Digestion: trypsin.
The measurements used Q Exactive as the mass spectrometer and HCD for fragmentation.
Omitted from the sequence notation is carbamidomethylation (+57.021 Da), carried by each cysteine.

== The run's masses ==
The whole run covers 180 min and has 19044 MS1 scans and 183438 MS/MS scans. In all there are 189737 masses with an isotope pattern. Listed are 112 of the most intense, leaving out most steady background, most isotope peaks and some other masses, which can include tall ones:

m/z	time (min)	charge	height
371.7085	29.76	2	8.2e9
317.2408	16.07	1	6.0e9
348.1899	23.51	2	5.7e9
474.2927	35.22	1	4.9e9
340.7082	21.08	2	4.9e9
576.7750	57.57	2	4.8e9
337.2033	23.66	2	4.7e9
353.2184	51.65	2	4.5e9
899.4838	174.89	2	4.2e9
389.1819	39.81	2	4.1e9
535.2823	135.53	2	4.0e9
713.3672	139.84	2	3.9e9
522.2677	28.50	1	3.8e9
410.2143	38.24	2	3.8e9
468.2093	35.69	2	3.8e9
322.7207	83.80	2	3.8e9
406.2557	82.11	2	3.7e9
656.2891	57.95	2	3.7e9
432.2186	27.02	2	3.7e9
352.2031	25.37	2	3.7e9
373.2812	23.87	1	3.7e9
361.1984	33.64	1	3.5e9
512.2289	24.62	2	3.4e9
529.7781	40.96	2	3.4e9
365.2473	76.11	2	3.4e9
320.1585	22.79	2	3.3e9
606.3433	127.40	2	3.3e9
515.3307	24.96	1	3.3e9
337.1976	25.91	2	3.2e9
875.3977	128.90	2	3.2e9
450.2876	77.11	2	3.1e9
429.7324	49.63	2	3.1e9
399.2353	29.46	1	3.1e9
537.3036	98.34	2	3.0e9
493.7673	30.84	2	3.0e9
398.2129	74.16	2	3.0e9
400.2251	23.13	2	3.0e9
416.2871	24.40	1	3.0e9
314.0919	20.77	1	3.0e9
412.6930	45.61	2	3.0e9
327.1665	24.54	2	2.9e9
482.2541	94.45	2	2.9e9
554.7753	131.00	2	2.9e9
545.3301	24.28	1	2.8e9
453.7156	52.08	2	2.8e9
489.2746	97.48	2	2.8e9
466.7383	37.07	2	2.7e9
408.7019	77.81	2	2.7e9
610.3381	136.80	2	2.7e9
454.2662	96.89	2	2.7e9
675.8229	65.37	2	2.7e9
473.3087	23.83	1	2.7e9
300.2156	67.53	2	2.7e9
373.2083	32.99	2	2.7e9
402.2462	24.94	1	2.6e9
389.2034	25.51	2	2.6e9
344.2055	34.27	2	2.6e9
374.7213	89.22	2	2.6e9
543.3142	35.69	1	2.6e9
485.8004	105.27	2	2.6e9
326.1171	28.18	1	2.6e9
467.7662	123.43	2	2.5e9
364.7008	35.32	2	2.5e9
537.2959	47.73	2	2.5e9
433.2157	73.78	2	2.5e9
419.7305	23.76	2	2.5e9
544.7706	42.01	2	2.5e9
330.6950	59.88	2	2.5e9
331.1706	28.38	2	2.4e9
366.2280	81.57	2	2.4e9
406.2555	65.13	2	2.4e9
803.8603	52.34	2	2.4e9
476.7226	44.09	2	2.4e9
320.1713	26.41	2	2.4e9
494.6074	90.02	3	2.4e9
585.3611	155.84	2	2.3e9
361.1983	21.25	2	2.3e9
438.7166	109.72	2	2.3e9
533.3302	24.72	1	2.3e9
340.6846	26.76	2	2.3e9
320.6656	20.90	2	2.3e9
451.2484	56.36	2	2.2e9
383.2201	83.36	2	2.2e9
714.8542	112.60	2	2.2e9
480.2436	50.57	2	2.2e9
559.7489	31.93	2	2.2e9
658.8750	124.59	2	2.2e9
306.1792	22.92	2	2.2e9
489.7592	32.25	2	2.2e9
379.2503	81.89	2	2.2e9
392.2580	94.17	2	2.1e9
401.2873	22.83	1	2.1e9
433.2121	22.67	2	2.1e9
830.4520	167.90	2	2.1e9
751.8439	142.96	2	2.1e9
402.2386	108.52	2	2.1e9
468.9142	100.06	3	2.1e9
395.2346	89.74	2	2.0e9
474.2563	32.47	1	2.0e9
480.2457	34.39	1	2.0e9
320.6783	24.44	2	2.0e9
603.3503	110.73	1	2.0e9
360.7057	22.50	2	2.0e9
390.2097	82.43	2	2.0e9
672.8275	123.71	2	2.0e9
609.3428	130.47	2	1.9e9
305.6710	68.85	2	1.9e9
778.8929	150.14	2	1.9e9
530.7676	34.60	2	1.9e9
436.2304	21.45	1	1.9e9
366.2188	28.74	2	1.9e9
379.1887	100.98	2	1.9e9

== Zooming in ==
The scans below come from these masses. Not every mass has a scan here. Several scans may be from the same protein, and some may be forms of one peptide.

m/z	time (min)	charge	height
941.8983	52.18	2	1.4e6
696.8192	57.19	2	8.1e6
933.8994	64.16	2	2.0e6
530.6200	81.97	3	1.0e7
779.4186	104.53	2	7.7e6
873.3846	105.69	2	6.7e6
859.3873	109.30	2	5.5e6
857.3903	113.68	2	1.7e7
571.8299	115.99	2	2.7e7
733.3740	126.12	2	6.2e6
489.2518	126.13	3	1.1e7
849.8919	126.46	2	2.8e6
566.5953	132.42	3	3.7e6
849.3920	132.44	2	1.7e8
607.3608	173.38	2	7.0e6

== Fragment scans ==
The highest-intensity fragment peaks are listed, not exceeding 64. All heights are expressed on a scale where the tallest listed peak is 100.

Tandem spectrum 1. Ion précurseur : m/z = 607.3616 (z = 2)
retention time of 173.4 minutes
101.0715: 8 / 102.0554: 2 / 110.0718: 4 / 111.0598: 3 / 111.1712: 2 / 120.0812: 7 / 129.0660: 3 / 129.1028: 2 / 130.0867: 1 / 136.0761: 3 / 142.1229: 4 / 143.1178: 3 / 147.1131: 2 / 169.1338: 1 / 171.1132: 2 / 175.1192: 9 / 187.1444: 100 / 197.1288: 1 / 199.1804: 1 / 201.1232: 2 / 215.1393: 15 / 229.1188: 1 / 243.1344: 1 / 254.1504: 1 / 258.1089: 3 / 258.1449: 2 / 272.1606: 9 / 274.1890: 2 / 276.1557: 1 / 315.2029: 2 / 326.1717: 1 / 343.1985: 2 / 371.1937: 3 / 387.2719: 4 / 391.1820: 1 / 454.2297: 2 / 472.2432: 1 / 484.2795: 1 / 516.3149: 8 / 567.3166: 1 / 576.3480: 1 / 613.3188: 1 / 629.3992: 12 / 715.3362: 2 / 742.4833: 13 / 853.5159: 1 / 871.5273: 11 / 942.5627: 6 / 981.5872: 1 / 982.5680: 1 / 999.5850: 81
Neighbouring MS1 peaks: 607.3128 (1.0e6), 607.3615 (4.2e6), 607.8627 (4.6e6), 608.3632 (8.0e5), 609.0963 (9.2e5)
Fragment matches: {"175.1192": "y1+", "274.1890": "y2+", "387.2719": "y3+", "516.3149": "y4+", "629.3992": "y5+", "315.2029": "y5++", "742.4833": "y6+", "871.5273": "y7+", "942.5627": "y8+", "999.5850": "y9+", "215.1393": "b2+", "272.1606": "b3+", "343.1985": "b4+", "472.2432": "b5+", "853.5159": "y7-H2O+", "197.1288": "b2-H2O+", "254.1504": "b3-H2O+", "454.2297": "b5-H2O+", "567.3166": "b6-H2O+", "187.1444": "a2+", "101.0715": "int(GA-CO)", "129.0660": "int(GA)", "143.1178": "int(IG-CO)", "171.1132": "int(IG)", "243.1344": "int(EL)", "258.1089": "int(GAE)", "371.1937": "int(IGAE)", "102.0554": "E immonium"}
Hits:
1) TIGAELIELVR	very high
Protein: NCK interacting protein with SH3 domain (NCKIPSD, E1C7M3)

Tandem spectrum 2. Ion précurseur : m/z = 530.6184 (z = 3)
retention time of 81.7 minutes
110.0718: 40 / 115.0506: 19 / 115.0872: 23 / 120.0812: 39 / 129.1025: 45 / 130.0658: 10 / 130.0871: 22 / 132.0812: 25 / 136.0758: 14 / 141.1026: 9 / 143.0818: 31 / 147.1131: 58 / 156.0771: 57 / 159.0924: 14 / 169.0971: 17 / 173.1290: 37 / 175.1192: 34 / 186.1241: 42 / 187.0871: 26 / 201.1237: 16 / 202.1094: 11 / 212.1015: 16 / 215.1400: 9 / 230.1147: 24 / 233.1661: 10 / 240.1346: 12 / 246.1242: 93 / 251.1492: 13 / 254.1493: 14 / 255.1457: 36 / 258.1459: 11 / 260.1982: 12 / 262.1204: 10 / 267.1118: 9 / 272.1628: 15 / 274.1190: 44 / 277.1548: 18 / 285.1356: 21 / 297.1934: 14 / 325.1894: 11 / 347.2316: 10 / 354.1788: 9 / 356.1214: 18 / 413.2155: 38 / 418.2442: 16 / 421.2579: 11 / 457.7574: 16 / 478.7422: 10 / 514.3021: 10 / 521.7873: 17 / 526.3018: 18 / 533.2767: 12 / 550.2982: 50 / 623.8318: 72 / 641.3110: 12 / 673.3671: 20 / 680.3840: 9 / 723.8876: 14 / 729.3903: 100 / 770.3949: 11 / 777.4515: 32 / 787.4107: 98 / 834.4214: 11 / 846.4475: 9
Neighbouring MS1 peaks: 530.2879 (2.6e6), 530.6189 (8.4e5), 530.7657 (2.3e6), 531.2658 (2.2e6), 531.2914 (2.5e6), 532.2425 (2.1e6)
Fragment matches: none
Hits: no reliable match

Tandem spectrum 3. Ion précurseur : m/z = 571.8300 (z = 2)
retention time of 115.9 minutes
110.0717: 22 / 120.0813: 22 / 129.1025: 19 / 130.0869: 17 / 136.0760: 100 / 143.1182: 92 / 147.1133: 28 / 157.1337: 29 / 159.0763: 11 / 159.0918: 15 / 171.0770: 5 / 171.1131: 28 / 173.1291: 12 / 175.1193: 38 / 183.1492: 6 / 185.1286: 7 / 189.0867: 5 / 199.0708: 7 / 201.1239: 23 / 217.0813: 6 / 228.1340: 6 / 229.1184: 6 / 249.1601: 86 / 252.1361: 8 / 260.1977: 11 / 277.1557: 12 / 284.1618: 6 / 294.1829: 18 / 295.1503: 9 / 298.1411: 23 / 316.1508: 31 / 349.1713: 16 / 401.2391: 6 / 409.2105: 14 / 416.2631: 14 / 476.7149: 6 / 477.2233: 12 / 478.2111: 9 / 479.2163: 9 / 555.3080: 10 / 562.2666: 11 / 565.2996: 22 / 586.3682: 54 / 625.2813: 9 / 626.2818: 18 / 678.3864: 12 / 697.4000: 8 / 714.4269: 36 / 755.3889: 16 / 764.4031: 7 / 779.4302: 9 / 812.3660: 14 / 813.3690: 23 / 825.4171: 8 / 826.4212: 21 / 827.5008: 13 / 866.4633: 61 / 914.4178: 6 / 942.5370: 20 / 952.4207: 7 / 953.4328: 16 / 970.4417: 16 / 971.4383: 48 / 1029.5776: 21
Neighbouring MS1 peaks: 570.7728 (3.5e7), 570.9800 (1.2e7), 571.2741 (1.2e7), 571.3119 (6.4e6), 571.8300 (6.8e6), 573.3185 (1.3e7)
Fragment matches: {"175.1193": "y1+", "416.2631": "y3+", "586.3682": "y5+", "714.4269": "y6+", "942.5370": "y8+", "1029.5776": "y9+", "201.1239": "b2+", "316.1508": "b3+", "697.4000": "y6-NH3+", "298.1411": "b3-H2O+", "173.1291": "a2+"}
Hits:
1) LSDLQGILQR	very high
Protein: NCK interacting protein with SH3 domain (NCKIPSD, E1C7M3)

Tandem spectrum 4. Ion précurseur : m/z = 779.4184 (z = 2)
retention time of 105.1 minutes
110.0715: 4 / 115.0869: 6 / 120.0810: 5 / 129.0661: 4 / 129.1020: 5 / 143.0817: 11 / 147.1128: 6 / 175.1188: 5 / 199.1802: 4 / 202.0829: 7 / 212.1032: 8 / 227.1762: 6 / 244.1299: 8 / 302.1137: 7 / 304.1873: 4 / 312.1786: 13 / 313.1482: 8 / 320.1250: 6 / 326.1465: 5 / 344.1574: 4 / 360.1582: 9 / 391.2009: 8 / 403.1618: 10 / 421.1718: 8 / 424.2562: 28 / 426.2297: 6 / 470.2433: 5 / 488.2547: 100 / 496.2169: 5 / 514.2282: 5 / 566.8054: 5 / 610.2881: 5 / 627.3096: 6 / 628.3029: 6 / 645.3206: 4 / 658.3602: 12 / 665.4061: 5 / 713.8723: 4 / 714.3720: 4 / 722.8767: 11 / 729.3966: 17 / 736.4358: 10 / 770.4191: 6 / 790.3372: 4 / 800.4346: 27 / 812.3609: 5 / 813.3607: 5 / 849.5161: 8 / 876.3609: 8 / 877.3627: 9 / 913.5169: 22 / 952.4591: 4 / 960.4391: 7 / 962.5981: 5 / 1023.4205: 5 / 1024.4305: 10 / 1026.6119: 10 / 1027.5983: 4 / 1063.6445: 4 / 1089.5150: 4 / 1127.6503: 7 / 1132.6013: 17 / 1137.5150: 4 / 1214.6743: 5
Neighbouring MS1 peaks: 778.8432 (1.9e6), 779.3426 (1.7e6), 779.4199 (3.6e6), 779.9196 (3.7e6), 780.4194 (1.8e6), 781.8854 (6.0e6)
Fragment matches: {"147.1128": "y1+", "391.2009": "y3+", "488.2547": "y4+", "658.3602": "y6+", "729.3966": "y7+", "800.4346": "y8+", "913.5169": "y9+", "1026.6119": "y10+", "1127.6503": "y11+", "1214.6743": "y12+", "143.0817": "b2+", "344.1574": "b4+", "645.3206": "b7+", "129.1020": "y1-H2O+", "424.2562": "y4-CH4SO+", "470.2433": "y4-H2O+", "736.4358": "y8-CH4SO+", "849.5161": "y9-CH4SO+", "962.5981": "y10-CH4SO+", "212.1032": "b3-H2O+", "326.1465": "b4-H2O+", "514.2282": "b6-H2O+", "627.3096": "b7-H2O+", "115.0869": "a2+", "770.4191": "parent-H2O++", "129.0661": "int(AG)", "199.1802": "int(LI-CO)", "202.0829": "int(SN)", "227.1762": "int(LI)"}
Hits:
1) AASNSTLIAAGLPPM(ox)K	very high
Protein: ATP-dependent RNA helicase DHX15 (DHX15, F1NHI3)

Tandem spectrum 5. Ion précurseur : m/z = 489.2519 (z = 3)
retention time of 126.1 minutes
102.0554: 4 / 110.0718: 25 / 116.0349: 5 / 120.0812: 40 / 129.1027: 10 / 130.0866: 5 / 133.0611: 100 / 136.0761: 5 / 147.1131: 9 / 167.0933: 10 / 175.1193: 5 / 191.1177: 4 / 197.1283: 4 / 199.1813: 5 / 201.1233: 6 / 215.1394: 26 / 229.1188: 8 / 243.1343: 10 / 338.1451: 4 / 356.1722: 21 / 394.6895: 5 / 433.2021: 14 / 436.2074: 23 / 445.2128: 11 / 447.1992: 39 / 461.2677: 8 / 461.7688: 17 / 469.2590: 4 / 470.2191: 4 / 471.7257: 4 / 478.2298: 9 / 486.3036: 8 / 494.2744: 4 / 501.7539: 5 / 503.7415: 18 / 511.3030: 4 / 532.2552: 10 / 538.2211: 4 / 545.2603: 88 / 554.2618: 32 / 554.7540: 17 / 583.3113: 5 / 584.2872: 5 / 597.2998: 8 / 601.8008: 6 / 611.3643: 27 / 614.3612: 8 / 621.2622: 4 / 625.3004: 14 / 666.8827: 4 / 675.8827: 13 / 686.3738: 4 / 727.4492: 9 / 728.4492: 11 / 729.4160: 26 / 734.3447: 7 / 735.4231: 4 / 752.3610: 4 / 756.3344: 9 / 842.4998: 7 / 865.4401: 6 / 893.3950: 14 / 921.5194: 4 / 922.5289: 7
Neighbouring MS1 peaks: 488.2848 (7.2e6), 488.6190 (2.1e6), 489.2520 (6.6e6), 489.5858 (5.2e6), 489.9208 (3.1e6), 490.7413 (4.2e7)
Fragment matches: {"133.0611": "y1+", "356.1722": "b3+", "469.2590": "b4+", "584.2872": "b5+", "756.3344": "b7+", "893.3950": "b8+", "447.1992": "b8++", "503.7415": "b9++", "554.2618": "b10++", "116.0349": "y1-NH3+", "229.1188": "y2-NH3+", "865.4401": "y8-NH3+", "545.2603": "b10-H2O++", "601.8008": "b11-H2O++", "191.1177": "a2+", "197.1283": "int(LT-H2O)", "215.1394": "int(LT)", "110.0718": "H immonium", "120.0812": "F immonium"}
Hits:
1) FAHIDGDHLTLLN	very high
Protein: ATP-dependent RNA helicase DHX15 (DHX15, F1NHI3) (or a close relative)

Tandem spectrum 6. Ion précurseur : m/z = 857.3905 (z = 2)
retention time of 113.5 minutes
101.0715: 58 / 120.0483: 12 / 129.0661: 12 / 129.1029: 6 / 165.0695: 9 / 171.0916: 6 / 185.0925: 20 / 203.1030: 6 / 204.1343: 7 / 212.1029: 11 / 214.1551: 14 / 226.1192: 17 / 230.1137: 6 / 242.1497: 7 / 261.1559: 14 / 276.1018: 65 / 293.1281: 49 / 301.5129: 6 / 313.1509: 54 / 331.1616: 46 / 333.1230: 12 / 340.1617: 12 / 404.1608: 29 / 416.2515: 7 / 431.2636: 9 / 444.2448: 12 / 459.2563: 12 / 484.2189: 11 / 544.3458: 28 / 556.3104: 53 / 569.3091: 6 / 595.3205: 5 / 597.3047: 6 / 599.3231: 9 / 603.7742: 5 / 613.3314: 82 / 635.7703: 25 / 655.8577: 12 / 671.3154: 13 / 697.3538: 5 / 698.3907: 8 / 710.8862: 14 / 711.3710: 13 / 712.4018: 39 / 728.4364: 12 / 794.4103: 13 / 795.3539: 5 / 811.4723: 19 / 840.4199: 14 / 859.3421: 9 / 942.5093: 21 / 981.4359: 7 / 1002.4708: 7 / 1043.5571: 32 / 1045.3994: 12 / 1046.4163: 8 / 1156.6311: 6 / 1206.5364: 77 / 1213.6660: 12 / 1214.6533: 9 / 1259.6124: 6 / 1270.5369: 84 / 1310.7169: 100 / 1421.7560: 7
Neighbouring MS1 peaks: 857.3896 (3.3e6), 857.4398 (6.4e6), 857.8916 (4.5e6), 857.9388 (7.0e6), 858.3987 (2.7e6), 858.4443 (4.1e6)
Fragment matches: {"859.3421": "y6+", "1270.5369": "y9+", "635.7703": "y9++", "203.1030": "b2+", "331.1616": "b3+", "444.2448": "b4+", "1206.5364": "y9-CH4SO+", "603.7742": "y9-CH4SO++", "185.0925": "b2-H2O+", "313.1509": "b3-H2O+", "416.2515": "a4+", "101.0715": "Q immonium"}
Hits:
1) TTQIPQWCVDYM(ox)R	high
Protein: ATP-dependent RNA helicase DHX15 (DHX15, F1NHI3)

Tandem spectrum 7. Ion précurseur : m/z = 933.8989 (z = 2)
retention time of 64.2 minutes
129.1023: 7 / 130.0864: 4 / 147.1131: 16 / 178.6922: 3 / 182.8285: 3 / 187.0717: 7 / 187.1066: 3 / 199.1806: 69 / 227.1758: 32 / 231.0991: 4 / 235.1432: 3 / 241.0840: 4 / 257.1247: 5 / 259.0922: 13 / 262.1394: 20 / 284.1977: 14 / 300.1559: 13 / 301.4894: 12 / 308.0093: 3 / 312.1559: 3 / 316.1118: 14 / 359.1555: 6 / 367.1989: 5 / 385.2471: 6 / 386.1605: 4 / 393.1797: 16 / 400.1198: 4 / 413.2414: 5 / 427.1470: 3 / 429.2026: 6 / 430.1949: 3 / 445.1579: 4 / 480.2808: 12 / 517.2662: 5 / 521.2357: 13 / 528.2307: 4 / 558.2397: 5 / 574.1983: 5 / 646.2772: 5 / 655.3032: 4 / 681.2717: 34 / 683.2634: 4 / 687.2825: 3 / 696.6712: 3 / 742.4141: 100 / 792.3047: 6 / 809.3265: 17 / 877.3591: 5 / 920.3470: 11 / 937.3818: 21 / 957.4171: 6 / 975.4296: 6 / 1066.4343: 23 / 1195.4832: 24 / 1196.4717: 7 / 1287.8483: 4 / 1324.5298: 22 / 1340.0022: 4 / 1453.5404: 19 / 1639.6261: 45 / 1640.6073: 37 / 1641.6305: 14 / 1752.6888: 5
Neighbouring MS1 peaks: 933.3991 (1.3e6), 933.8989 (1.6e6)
Fragment matches: {"147.1131": "y1+", "262.1394": "y2+", "393.1797": "y3+", "521.2357": "y4+", "681.2717": "y5+", "809.3265": "y6+", "937.3818": "y7+", "1066.4343": "y8+", "1195.4832": "y9+", "1324.5298": "y10+", "1453.5404": "y11+", "1639.6261": "y13+", "1752.6888": "y14+", "227.1758": "b2+", "284.1977": "b3+", "413.2414": "b4+", "129.1023": "y1-H2O+", "130.0864": "y1-NH3+", "792.3047": "y6-NH3+", "920.3470": "y7-NH3+", "199.1806": "a2+", "385.2471": "a4+", "187.0717": "int(GE)", "231.0991": "int(EE-CO)", "241.0840": "int(EE-H2O)", "257.1247": "int(QQ)", "259.0922": "int(EE)", "300.1559": "int(LGE)", "316.1118": "int(GEE)", "445.1579": "int(GEEE)"}
Hits:
1) ILGEEEEEQQCQMDK at M+1	very high
Protein: NCK interacting protein with SH3 domain (NCKIPSD, E1C7M3)

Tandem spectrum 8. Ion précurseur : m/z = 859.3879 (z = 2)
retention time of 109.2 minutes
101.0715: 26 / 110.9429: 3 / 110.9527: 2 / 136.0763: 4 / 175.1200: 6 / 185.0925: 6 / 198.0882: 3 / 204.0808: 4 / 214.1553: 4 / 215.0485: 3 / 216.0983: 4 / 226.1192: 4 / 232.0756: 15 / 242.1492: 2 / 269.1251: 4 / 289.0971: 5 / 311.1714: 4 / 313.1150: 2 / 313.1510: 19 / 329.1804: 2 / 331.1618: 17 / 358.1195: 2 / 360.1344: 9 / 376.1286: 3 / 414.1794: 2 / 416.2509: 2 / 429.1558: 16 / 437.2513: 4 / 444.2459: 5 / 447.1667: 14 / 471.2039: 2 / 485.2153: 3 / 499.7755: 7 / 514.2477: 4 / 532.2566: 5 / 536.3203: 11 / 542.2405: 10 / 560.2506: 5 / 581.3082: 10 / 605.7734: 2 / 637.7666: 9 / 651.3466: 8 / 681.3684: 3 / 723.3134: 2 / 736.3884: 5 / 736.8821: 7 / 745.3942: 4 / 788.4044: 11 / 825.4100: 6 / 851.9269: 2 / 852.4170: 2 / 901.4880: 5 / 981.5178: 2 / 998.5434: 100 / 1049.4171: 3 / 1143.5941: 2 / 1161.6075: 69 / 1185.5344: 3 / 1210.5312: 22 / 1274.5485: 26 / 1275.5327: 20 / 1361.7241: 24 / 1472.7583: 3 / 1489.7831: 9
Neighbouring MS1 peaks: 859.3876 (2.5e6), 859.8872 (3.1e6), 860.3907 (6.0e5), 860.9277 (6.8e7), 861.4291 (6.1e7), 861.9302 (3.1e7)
Fragment matches: {"175.1200": "y1+", "485.2153": "y3+", "1049.4171": "y7+", "1274.5485": "y9+", "637.7666": "y9++", "331.1618": "b3+", "444.2459": "b4+", "1210.5312": "y9-CH4SO+", "605.7734": "y9-CH4SO++", "185.0925": "b2-H2O+", "313.1510": "b3-H2O+", "651.3466": "b6-H2O+", "416.2509": "a4+", "101.0715": "Q immonium", "136.0763": "Y immonium"}
Hits:
1) TTQIPQW(kyn)CVDYM(ox)R	low
Protein: ATP-dependent RNA helicase DHX15 (DHX15, F1NHI3), if the peptide is right

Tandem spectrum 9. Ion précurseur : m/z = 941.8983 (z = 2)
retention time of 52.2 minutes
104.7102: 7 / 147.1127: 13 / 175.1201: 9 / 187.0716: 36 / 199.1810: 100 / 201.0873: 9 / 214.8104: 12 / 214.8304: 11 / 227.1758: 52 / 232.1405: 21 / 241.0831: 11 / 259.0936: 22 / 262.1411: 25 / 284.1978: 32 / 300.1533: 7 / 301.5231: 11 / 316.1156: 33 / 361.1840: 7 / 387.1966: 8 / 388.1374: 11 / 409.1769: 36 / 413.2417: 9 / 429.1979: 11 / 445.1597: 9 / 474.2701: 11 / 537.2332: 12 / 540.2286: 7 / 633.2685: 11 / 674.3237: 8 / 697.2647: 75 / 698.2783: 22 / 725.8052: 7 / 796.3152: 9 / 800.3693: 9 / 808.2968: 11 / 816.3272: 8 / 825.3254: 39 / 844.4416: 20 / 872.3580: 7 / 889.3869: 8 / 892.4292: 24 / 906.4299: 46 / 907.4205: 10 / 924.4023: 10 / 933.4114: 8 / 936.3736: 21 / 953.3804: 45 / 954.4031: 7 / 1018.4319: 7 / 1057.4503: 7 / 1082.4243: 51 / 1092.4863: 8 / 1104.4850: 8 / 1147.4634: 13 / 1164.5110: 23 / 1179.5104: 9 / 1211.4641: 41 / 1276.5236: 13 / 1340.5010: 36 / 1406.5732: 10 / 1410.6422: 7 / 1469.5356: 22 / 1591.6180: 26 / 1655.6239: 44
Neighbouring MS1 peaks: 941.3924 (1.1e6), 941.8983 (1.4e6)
Fragment matches: {"147.1127": "y1+", "262.1411": "y2+", "409.1769": "y3+", "537.2332": "y4+", "697.2647": "y5+", "825.3254": "y6+", "953.3804": "y7+", "1082.4243": "y8+", "1211.4641": "y9+", "1340.5010": "y10+", "1469.5356": "y11+", "1655.6239": "y13+", "227.1758": "b2+", "284.1978": "b3+", "413.2417": "b4+", "800.3693": "b7+", "633.2685": "y5-CH4SO+", "808.2968": "y6-NH3+", "889.3869": "y7-CH4SO+", "1018.4319": "y8-CH4SO+", "1147.4634": "y9-CH4SO+", "1591.6180": "y13-CH4SO+", "199.1810": "a2+", "187.0716": "int(GE)", "241.0831": "int(EE-H2O)", "259.0936": "int(EE)", "300.1533": "int(LGE)", "316.1156": "int(GEE)", "388.1374": "int(EEE)", "429.1979": "int(LGEE)", "445.1597": "int(GEEE)"}
Hits:
1) ILGEEEEEQQCQM(ox)DK at M+1	very high
Protein: NCK interacting protein with SH3 domain (NCKIPSD, E1C7M3)

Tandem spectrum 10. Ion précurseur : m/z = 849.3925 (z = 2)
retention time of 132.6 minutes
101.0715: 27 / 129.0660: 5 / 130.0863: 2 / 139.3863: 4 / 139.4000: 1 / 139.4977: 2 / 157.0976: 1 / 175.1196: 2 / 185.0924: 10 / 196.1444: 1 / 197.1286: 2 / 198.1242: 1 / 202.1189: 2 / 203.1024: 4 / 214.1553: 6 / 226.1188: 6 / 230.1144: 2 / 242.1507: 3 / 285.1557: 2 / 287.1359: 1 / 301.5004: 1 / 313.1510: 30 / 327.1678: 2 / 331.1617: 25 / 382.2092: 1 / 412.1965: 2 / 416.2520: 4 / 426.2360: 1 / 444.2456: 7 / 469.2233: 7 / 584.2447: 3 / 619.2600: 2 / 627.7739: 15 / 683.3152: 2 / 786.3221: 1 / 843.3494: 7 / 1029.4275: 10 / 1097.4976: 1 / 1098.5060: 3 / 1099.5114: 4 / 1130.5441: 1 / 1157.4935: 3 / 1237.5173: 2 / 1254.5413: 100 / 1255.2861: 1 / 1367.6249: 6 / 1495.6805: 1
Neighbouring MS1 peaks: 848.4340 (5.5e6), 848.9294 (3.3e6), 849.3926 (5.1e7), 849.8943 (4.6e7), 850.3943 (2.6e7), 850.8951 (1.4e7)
Against scan 6, this peptide measures about 16.00 Da lighter. Recurring here: scan 6's b2+, b3+ and b4+. Moved by the same mass, divided by the ion's charge: scan 6's y6+ to 843.3494, y9+ to 1254.5413, y9++ to 627.7739.
Fragment matches: {"175.1196": "y1+", "469.2233": "y3+", "584.2447": "y4+", "683.3152": "y5+", "843.3494": "y6+", "1029.4275": "y7+", "1157.4935": "y8+", "1254.5413": "y9+", "627.7739": "y9++", "1367.6249": "y10+", "1495.6805": "y11+", "203.1024": "b2+", "331.1617": "b3+", "444.2456": "b4+", "1237.5173": "y9-NH3+", "619.2600": "y9-NH3++", "185.0924": "b2-H2O+", "313.1510": "b3-H2O+", "426.2360": "b4-H2O+", "416.2520": "a4+", "198.1242": "int(PQ-CO)", "202.1189": "int(TQ-CO)", "214.1553": "int(QI-CO)", "226.1188": "int(PQ)", "230.1144": "int(TQ)", "242.1507": "int(QI)", "412.1965": "int(PQW)", "786.3221": "int(PQWCVD)", "101.0715": "Q immonium"}
Hits:
1) TTQIPQWCVDYMR	very high
Protein: ATP-dependent RNA helicase DHX15 (DHX15, F1NHI3)

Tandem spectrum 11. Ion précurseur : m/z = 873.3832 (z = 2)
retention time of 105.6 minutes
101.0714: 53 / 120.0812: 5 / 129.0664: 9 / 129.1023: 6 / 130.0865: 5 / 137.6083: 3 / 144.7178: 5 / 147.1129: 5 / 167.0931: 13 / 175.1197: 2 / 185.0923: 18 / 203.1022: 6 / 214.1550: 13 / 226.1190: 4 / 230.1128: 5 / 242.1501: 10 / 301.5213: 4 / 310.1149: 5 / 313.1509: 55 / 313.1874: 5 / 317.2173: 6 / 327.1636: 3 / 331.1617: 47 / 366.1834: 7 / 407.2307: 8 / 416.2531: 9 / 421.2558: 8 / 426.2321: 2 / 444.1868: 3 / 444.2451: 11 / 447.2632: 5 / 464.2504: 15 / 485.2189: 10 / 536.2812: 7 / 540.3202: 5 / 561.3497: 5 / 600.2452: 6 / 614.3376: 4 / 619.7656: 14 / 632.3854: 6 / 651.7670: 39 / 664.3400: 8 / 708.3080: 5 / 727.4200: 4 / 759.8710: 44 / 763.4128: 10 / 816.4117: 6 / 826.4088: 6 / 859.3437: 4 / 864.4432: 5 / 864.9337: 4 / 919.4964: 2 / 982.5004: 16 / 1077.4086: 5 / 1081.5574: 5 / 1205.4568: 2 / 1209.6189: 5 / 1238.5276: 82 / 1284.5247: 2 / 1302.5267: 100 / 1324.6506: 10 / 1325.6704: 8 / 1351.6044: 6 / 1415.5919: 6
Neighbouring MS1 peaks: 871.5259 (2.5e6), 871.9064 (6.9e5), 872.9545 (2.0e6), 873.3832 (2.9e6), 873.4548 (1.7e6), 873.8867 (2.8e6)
Compared with scan 6, this peptide measures about 31.99 Da heavier. Recurring here: scan 6's b2+, b3+, b4+ and y6+. Moved by the same mass, divided by the ion's charge: scan 6's y9+ to 1302.5267, y9++ to 651.7670.
Fragment matches: {"175.1197": "y1+", "485.2189": "y3+", "600.2452": "y4+", "859.3437": "y6+", "1077.4086": "y7+", "1302.5267": "y9+", "651.7670": "y9++", "708.3080": "y10++", "203.1022": "b2+", "331.1617": "b3+", "444.2451": "b4+", "1238.5276": "y9-CH4SO+", "1284.5247": "y9-H2O+", "619.7656": "y9-CH4SO++", "1351.6044": "y10-CH4SO+", "185.0923": "b2-H2O+", "313.1509": "b3-H2O+", "426.2321": "b4-H2O+", "416.2531": "a4+", "214.1550": "int(QI-CO)", "226.1190": "int(PQ)", "230.1128": "int(TQ)", "242.1501": "int(QI)", "444.1868": "int(PQW(diox))", "101.0714": "Q immonium"}
Hits:
1) TTQIPQW(diox)CVDYM(ox)R	high
Protein: ATP-dependent RNA helicase DHX15 (DHX15, F1NHI3)

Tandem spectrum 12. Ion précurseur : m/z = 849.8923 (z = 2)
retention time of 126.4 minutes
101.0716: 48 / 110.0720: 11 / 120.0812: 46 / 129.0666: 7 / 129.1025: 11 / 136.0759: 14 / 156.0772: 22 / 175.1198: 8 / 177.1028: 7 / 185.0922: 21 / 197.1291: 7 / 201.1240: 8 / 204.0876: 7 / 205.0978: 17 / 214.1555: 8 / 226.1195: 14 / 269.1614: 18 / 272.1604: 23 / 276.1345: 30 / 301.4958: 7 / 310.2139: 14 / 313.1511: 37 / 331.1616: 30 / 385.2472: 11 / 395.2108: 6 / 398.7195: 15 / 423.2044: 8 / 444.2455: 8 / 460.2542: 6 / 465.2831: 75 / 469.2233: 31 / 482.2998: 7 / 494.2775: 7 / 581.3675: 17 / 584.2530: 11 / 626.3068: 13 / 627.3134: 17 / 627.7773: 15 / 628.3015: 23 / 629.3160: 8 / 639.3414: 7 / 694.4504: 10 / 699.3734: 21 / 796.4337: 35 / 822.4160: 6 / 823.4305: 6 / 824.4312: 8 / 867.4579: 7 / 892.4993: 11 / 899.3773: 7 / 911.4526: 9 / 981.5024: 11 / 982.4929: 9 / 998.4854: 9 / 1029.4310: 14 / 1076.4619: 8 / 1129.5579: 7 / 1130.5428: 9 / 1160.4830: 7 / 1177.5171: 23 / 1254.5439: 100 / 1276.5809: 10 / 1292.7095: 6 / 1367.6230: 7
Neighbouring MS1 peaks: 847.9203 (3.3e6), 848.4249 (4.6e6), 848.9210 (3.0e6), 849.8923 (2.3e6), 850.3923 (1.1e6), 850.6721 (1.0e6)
Fragment matches: {"175.1198": "y1+", "469.2233": "y3+", "584.2530": "y4+", "1029.4310": "y7+", "1254.5439": "y9+", "627.7773": "y9++", "1367.6230": "y10+", "331.1616": "b3+", "444.2455": "b4+", "185.0922": "b2-H2O+", "313.1511": "b3-H2O+", "101.0716": "Q immonium", "136.0759": "Y immonium"}
Hits:
1) TTQIPQWCVDYMR at M+1	very high
Protein: ATP-dependent RNA helicase DHX15 (DHX15, F1NHI3)

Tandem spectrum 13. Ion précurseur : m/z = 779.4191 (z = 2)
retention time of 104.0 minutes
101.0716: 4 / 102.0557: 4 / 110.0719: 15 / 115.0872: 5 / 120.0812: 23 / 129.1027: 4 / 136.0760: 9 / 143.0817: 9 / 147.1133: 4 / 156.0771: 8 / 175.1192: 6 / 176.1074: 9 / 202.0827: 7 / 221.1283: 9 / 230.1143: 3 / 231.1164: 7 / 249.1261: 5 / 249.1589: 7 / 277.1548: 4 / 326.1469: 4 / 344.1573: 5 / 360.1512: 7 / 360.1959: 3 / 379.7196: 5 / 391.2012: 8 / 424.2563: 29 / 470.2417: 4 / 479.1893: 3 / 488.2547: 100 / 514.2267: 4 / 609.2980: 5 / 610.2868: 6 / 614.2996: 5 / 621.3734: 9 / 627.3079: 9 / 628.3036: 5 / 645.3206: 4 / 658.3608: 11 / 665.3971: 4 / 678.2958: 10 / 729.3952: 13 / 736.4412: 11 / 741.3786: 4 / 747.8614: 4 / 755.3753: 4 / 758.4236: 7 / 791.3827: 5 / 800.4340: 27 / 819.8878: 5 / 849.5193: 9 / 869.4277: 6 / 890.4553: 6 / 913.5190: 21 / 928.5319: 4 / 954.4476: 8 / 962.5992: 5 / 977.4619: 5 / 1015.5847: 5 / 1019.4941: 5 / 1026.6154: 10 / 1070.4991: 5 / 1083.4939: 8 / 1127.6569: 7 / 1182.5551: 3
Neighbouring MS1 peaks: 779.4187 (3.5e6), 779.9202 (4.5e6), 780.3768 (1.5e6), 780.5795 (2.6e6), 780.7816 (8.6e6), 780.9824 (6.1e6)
The same precursor as scan 4. Recurring here: that scan's y1+, y3+, y4+, y6+, y7+, y8+, y9+ and y11+.
Fragment matches: {"147.1133": "y1+", "391.2012": "y3+", "488.2547": "y4+", "658.3608": "y6+", "729.3952": "y7+", "800.4340": "y8+", "913.5190": "y9+", "1127.6569": "y11+", "143.0817": "b2+", "230.1143": "b3+", "344.1573": "b4+", "645.3206": "b7+", "129.1027": "y1-H2O+", "424.2563": "y4-CH4SO+", "470.2417": "y4-H2O+", "665.3971": "y7-CH4SO+", "736.4412": "y8-CH4SO+", "849.5193": "y9-CH4SO+", "962.5992": "y10-CH4SO+", "326.1469": "b4-H2O+", "514.2267": "b6-H2O+", "627.3079": "b7-H2O+", "741.3786": "b8-NH3+", "115.0872": "a2+", "202.0827": "int(SN)", "360.1512": "int(ASNS)"}
Hits:
1) AASNSTLIAAGLPPM(ox)K	very high
Protein: ATP-dependent RNA helicase DHX15 (DHX15, F1NHI3)

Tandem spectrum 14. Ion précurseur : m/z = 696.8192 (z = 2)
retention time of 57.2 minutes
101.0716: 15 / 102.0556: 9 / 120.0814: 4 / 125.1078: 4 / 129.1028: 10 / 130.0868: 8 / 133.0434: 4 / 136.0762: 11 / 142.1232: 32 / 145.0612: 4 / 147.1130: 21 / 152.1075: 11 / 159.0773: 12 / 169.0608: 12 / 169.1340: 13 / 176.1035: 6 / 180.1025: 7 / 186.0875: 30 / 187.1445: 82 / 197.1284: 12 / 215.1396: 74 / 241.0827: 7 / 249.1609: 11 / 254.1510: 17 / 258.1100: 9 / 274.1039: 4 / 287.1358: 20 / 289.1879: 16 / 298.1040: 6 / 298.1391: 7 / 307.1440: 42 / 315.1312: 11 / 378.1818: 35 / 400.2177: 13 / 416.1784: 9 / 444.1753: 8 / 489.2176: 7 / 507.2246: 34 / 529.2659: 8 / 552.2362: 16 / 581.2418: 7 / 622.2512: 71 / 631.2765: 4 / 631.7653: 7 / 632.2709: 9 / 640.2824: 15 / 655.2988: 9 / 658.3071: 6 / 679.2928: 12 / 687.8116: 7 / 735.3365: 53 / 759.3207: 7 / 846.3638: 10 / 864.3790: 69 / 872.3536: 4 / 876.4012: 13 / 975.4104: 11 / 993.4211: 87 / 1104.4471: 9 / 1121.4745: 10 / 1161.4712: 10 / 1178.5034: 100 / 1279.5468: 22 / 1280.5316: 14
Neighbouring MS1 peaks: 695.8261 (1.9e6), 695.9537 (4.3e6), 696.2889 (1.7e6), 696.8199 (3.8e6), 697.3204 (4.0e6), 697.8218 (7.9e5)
Fragment matches: {"147.1130": "y1+", "307.1440": "y2+", "378.1818": "y3+", "507.2246": "y4+", "622.2512": "y5+", "735.3365": "y6+", "864.3790": "y7+", "993.4211": "y8+", "1121.4745": "y9+", "1178.5034": "y10+", "1279.5468": "y11+", "640.2824": "y11++", "215.1396": "b2+", "400.2177": "b4+", "529.2659": "b5+", "658.3071": "b6+", "129.1028": "y1-H2O+", "130.0868": "y1-NH3+", "489.2176": "y4-H2O+", "846.3638": "y7-H2O+", "975.4104": "y8-H2O+", "1104.4471": "y9-NH3+", "552.2362": "y9-H2O++", "1161.4712": "y10-NH3+", "581.2418": "y10-NH3++", "631.2765": "y11-H2O++", "631.7653": "y11-NH3++", "197.1284": "b2-H2O+", "254.1510": "b3-H2O+", "187.1445": "a2+", "687.8116": "parent-H2O++", "159.0773": "int(TG)", "186.0875": "int(GQ)", "258.1100": "int(QE)", "287.1358": "int(TGQ)", "315.1312": "int(GQE)", "416.1784": "int(TGQE)", "444.1753": "int(GQEE)", "101.0716": "Q immonium", "102.0556": "E immonium", "133.0434": "C(cam) immonium", "632.2709": "y11-NH3++ M+1"}
Hits:
1) LTGQEEIDEACK	very high
Protein: ATP-dependent RNA helicase DHX15 (DHX15, F1NHI3)

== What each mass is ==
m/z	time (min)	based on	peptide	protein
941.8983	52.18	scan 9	ILGEEEEEQQCQM(ox)DK at M+1	NCKIPSD
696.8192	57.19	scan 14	LTGQEEIDEACK	DHX15
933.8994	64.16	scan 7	ILGEEEEEQQCQMDK at M+1	NCKIPSD
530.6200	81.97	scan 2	no label	-
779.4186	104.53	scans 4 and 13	AASNSTLIAAGLPPM(ox)K	DHX15
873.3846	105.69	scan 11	TTQIPQW(diox)CVDYM(ox)R	DHX15
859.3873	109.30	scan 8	TTQIPQW(kyn)CVDYM(ox)R (only a guess)	DHX15, if the peptide is right
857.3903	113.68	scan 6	TTQIPQWCVDYM(ox)R	DHX15
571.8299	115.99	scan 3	LSDLQGILQR	NCKIPSD
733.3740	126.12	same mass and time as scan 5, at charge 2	FAHIDGDHLTLLN	DHX15 (or a close relative)
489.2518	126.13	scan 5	FAHIDGDHLTLLN	DHX15 (or a close relative)
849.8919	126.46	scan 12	TTQIPQWCVDYMR at M+1	DHX15
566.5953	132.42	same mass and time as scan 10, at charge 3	TTQIPQWCVDYMR	DHX15
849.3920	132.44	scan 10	TTQIPQWCVDYMR	DHX15
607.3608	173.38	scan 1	TIGAELIELVR	NCKIPSD

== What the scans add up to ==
- Scans 1, 3, 7 and 9: 3 peptides of NCK interacting protein with SH3 domain (NCKIPSD, E1C7M3). These scans cover residues 348-358 and 717-741 of its 759 residues.
- Scans 4, 5, 6, 10, 11, 12, 13 and 14: 4 peptides of ATP-dependent RNA helicase DHX15 (DHX15, F1NHI3). These scans cover residues 59-74, 134-146, 323-334 and 584-596 of its 762 residues. 1 of the peptides could also come from a close relative. Scan 8 may belong here too.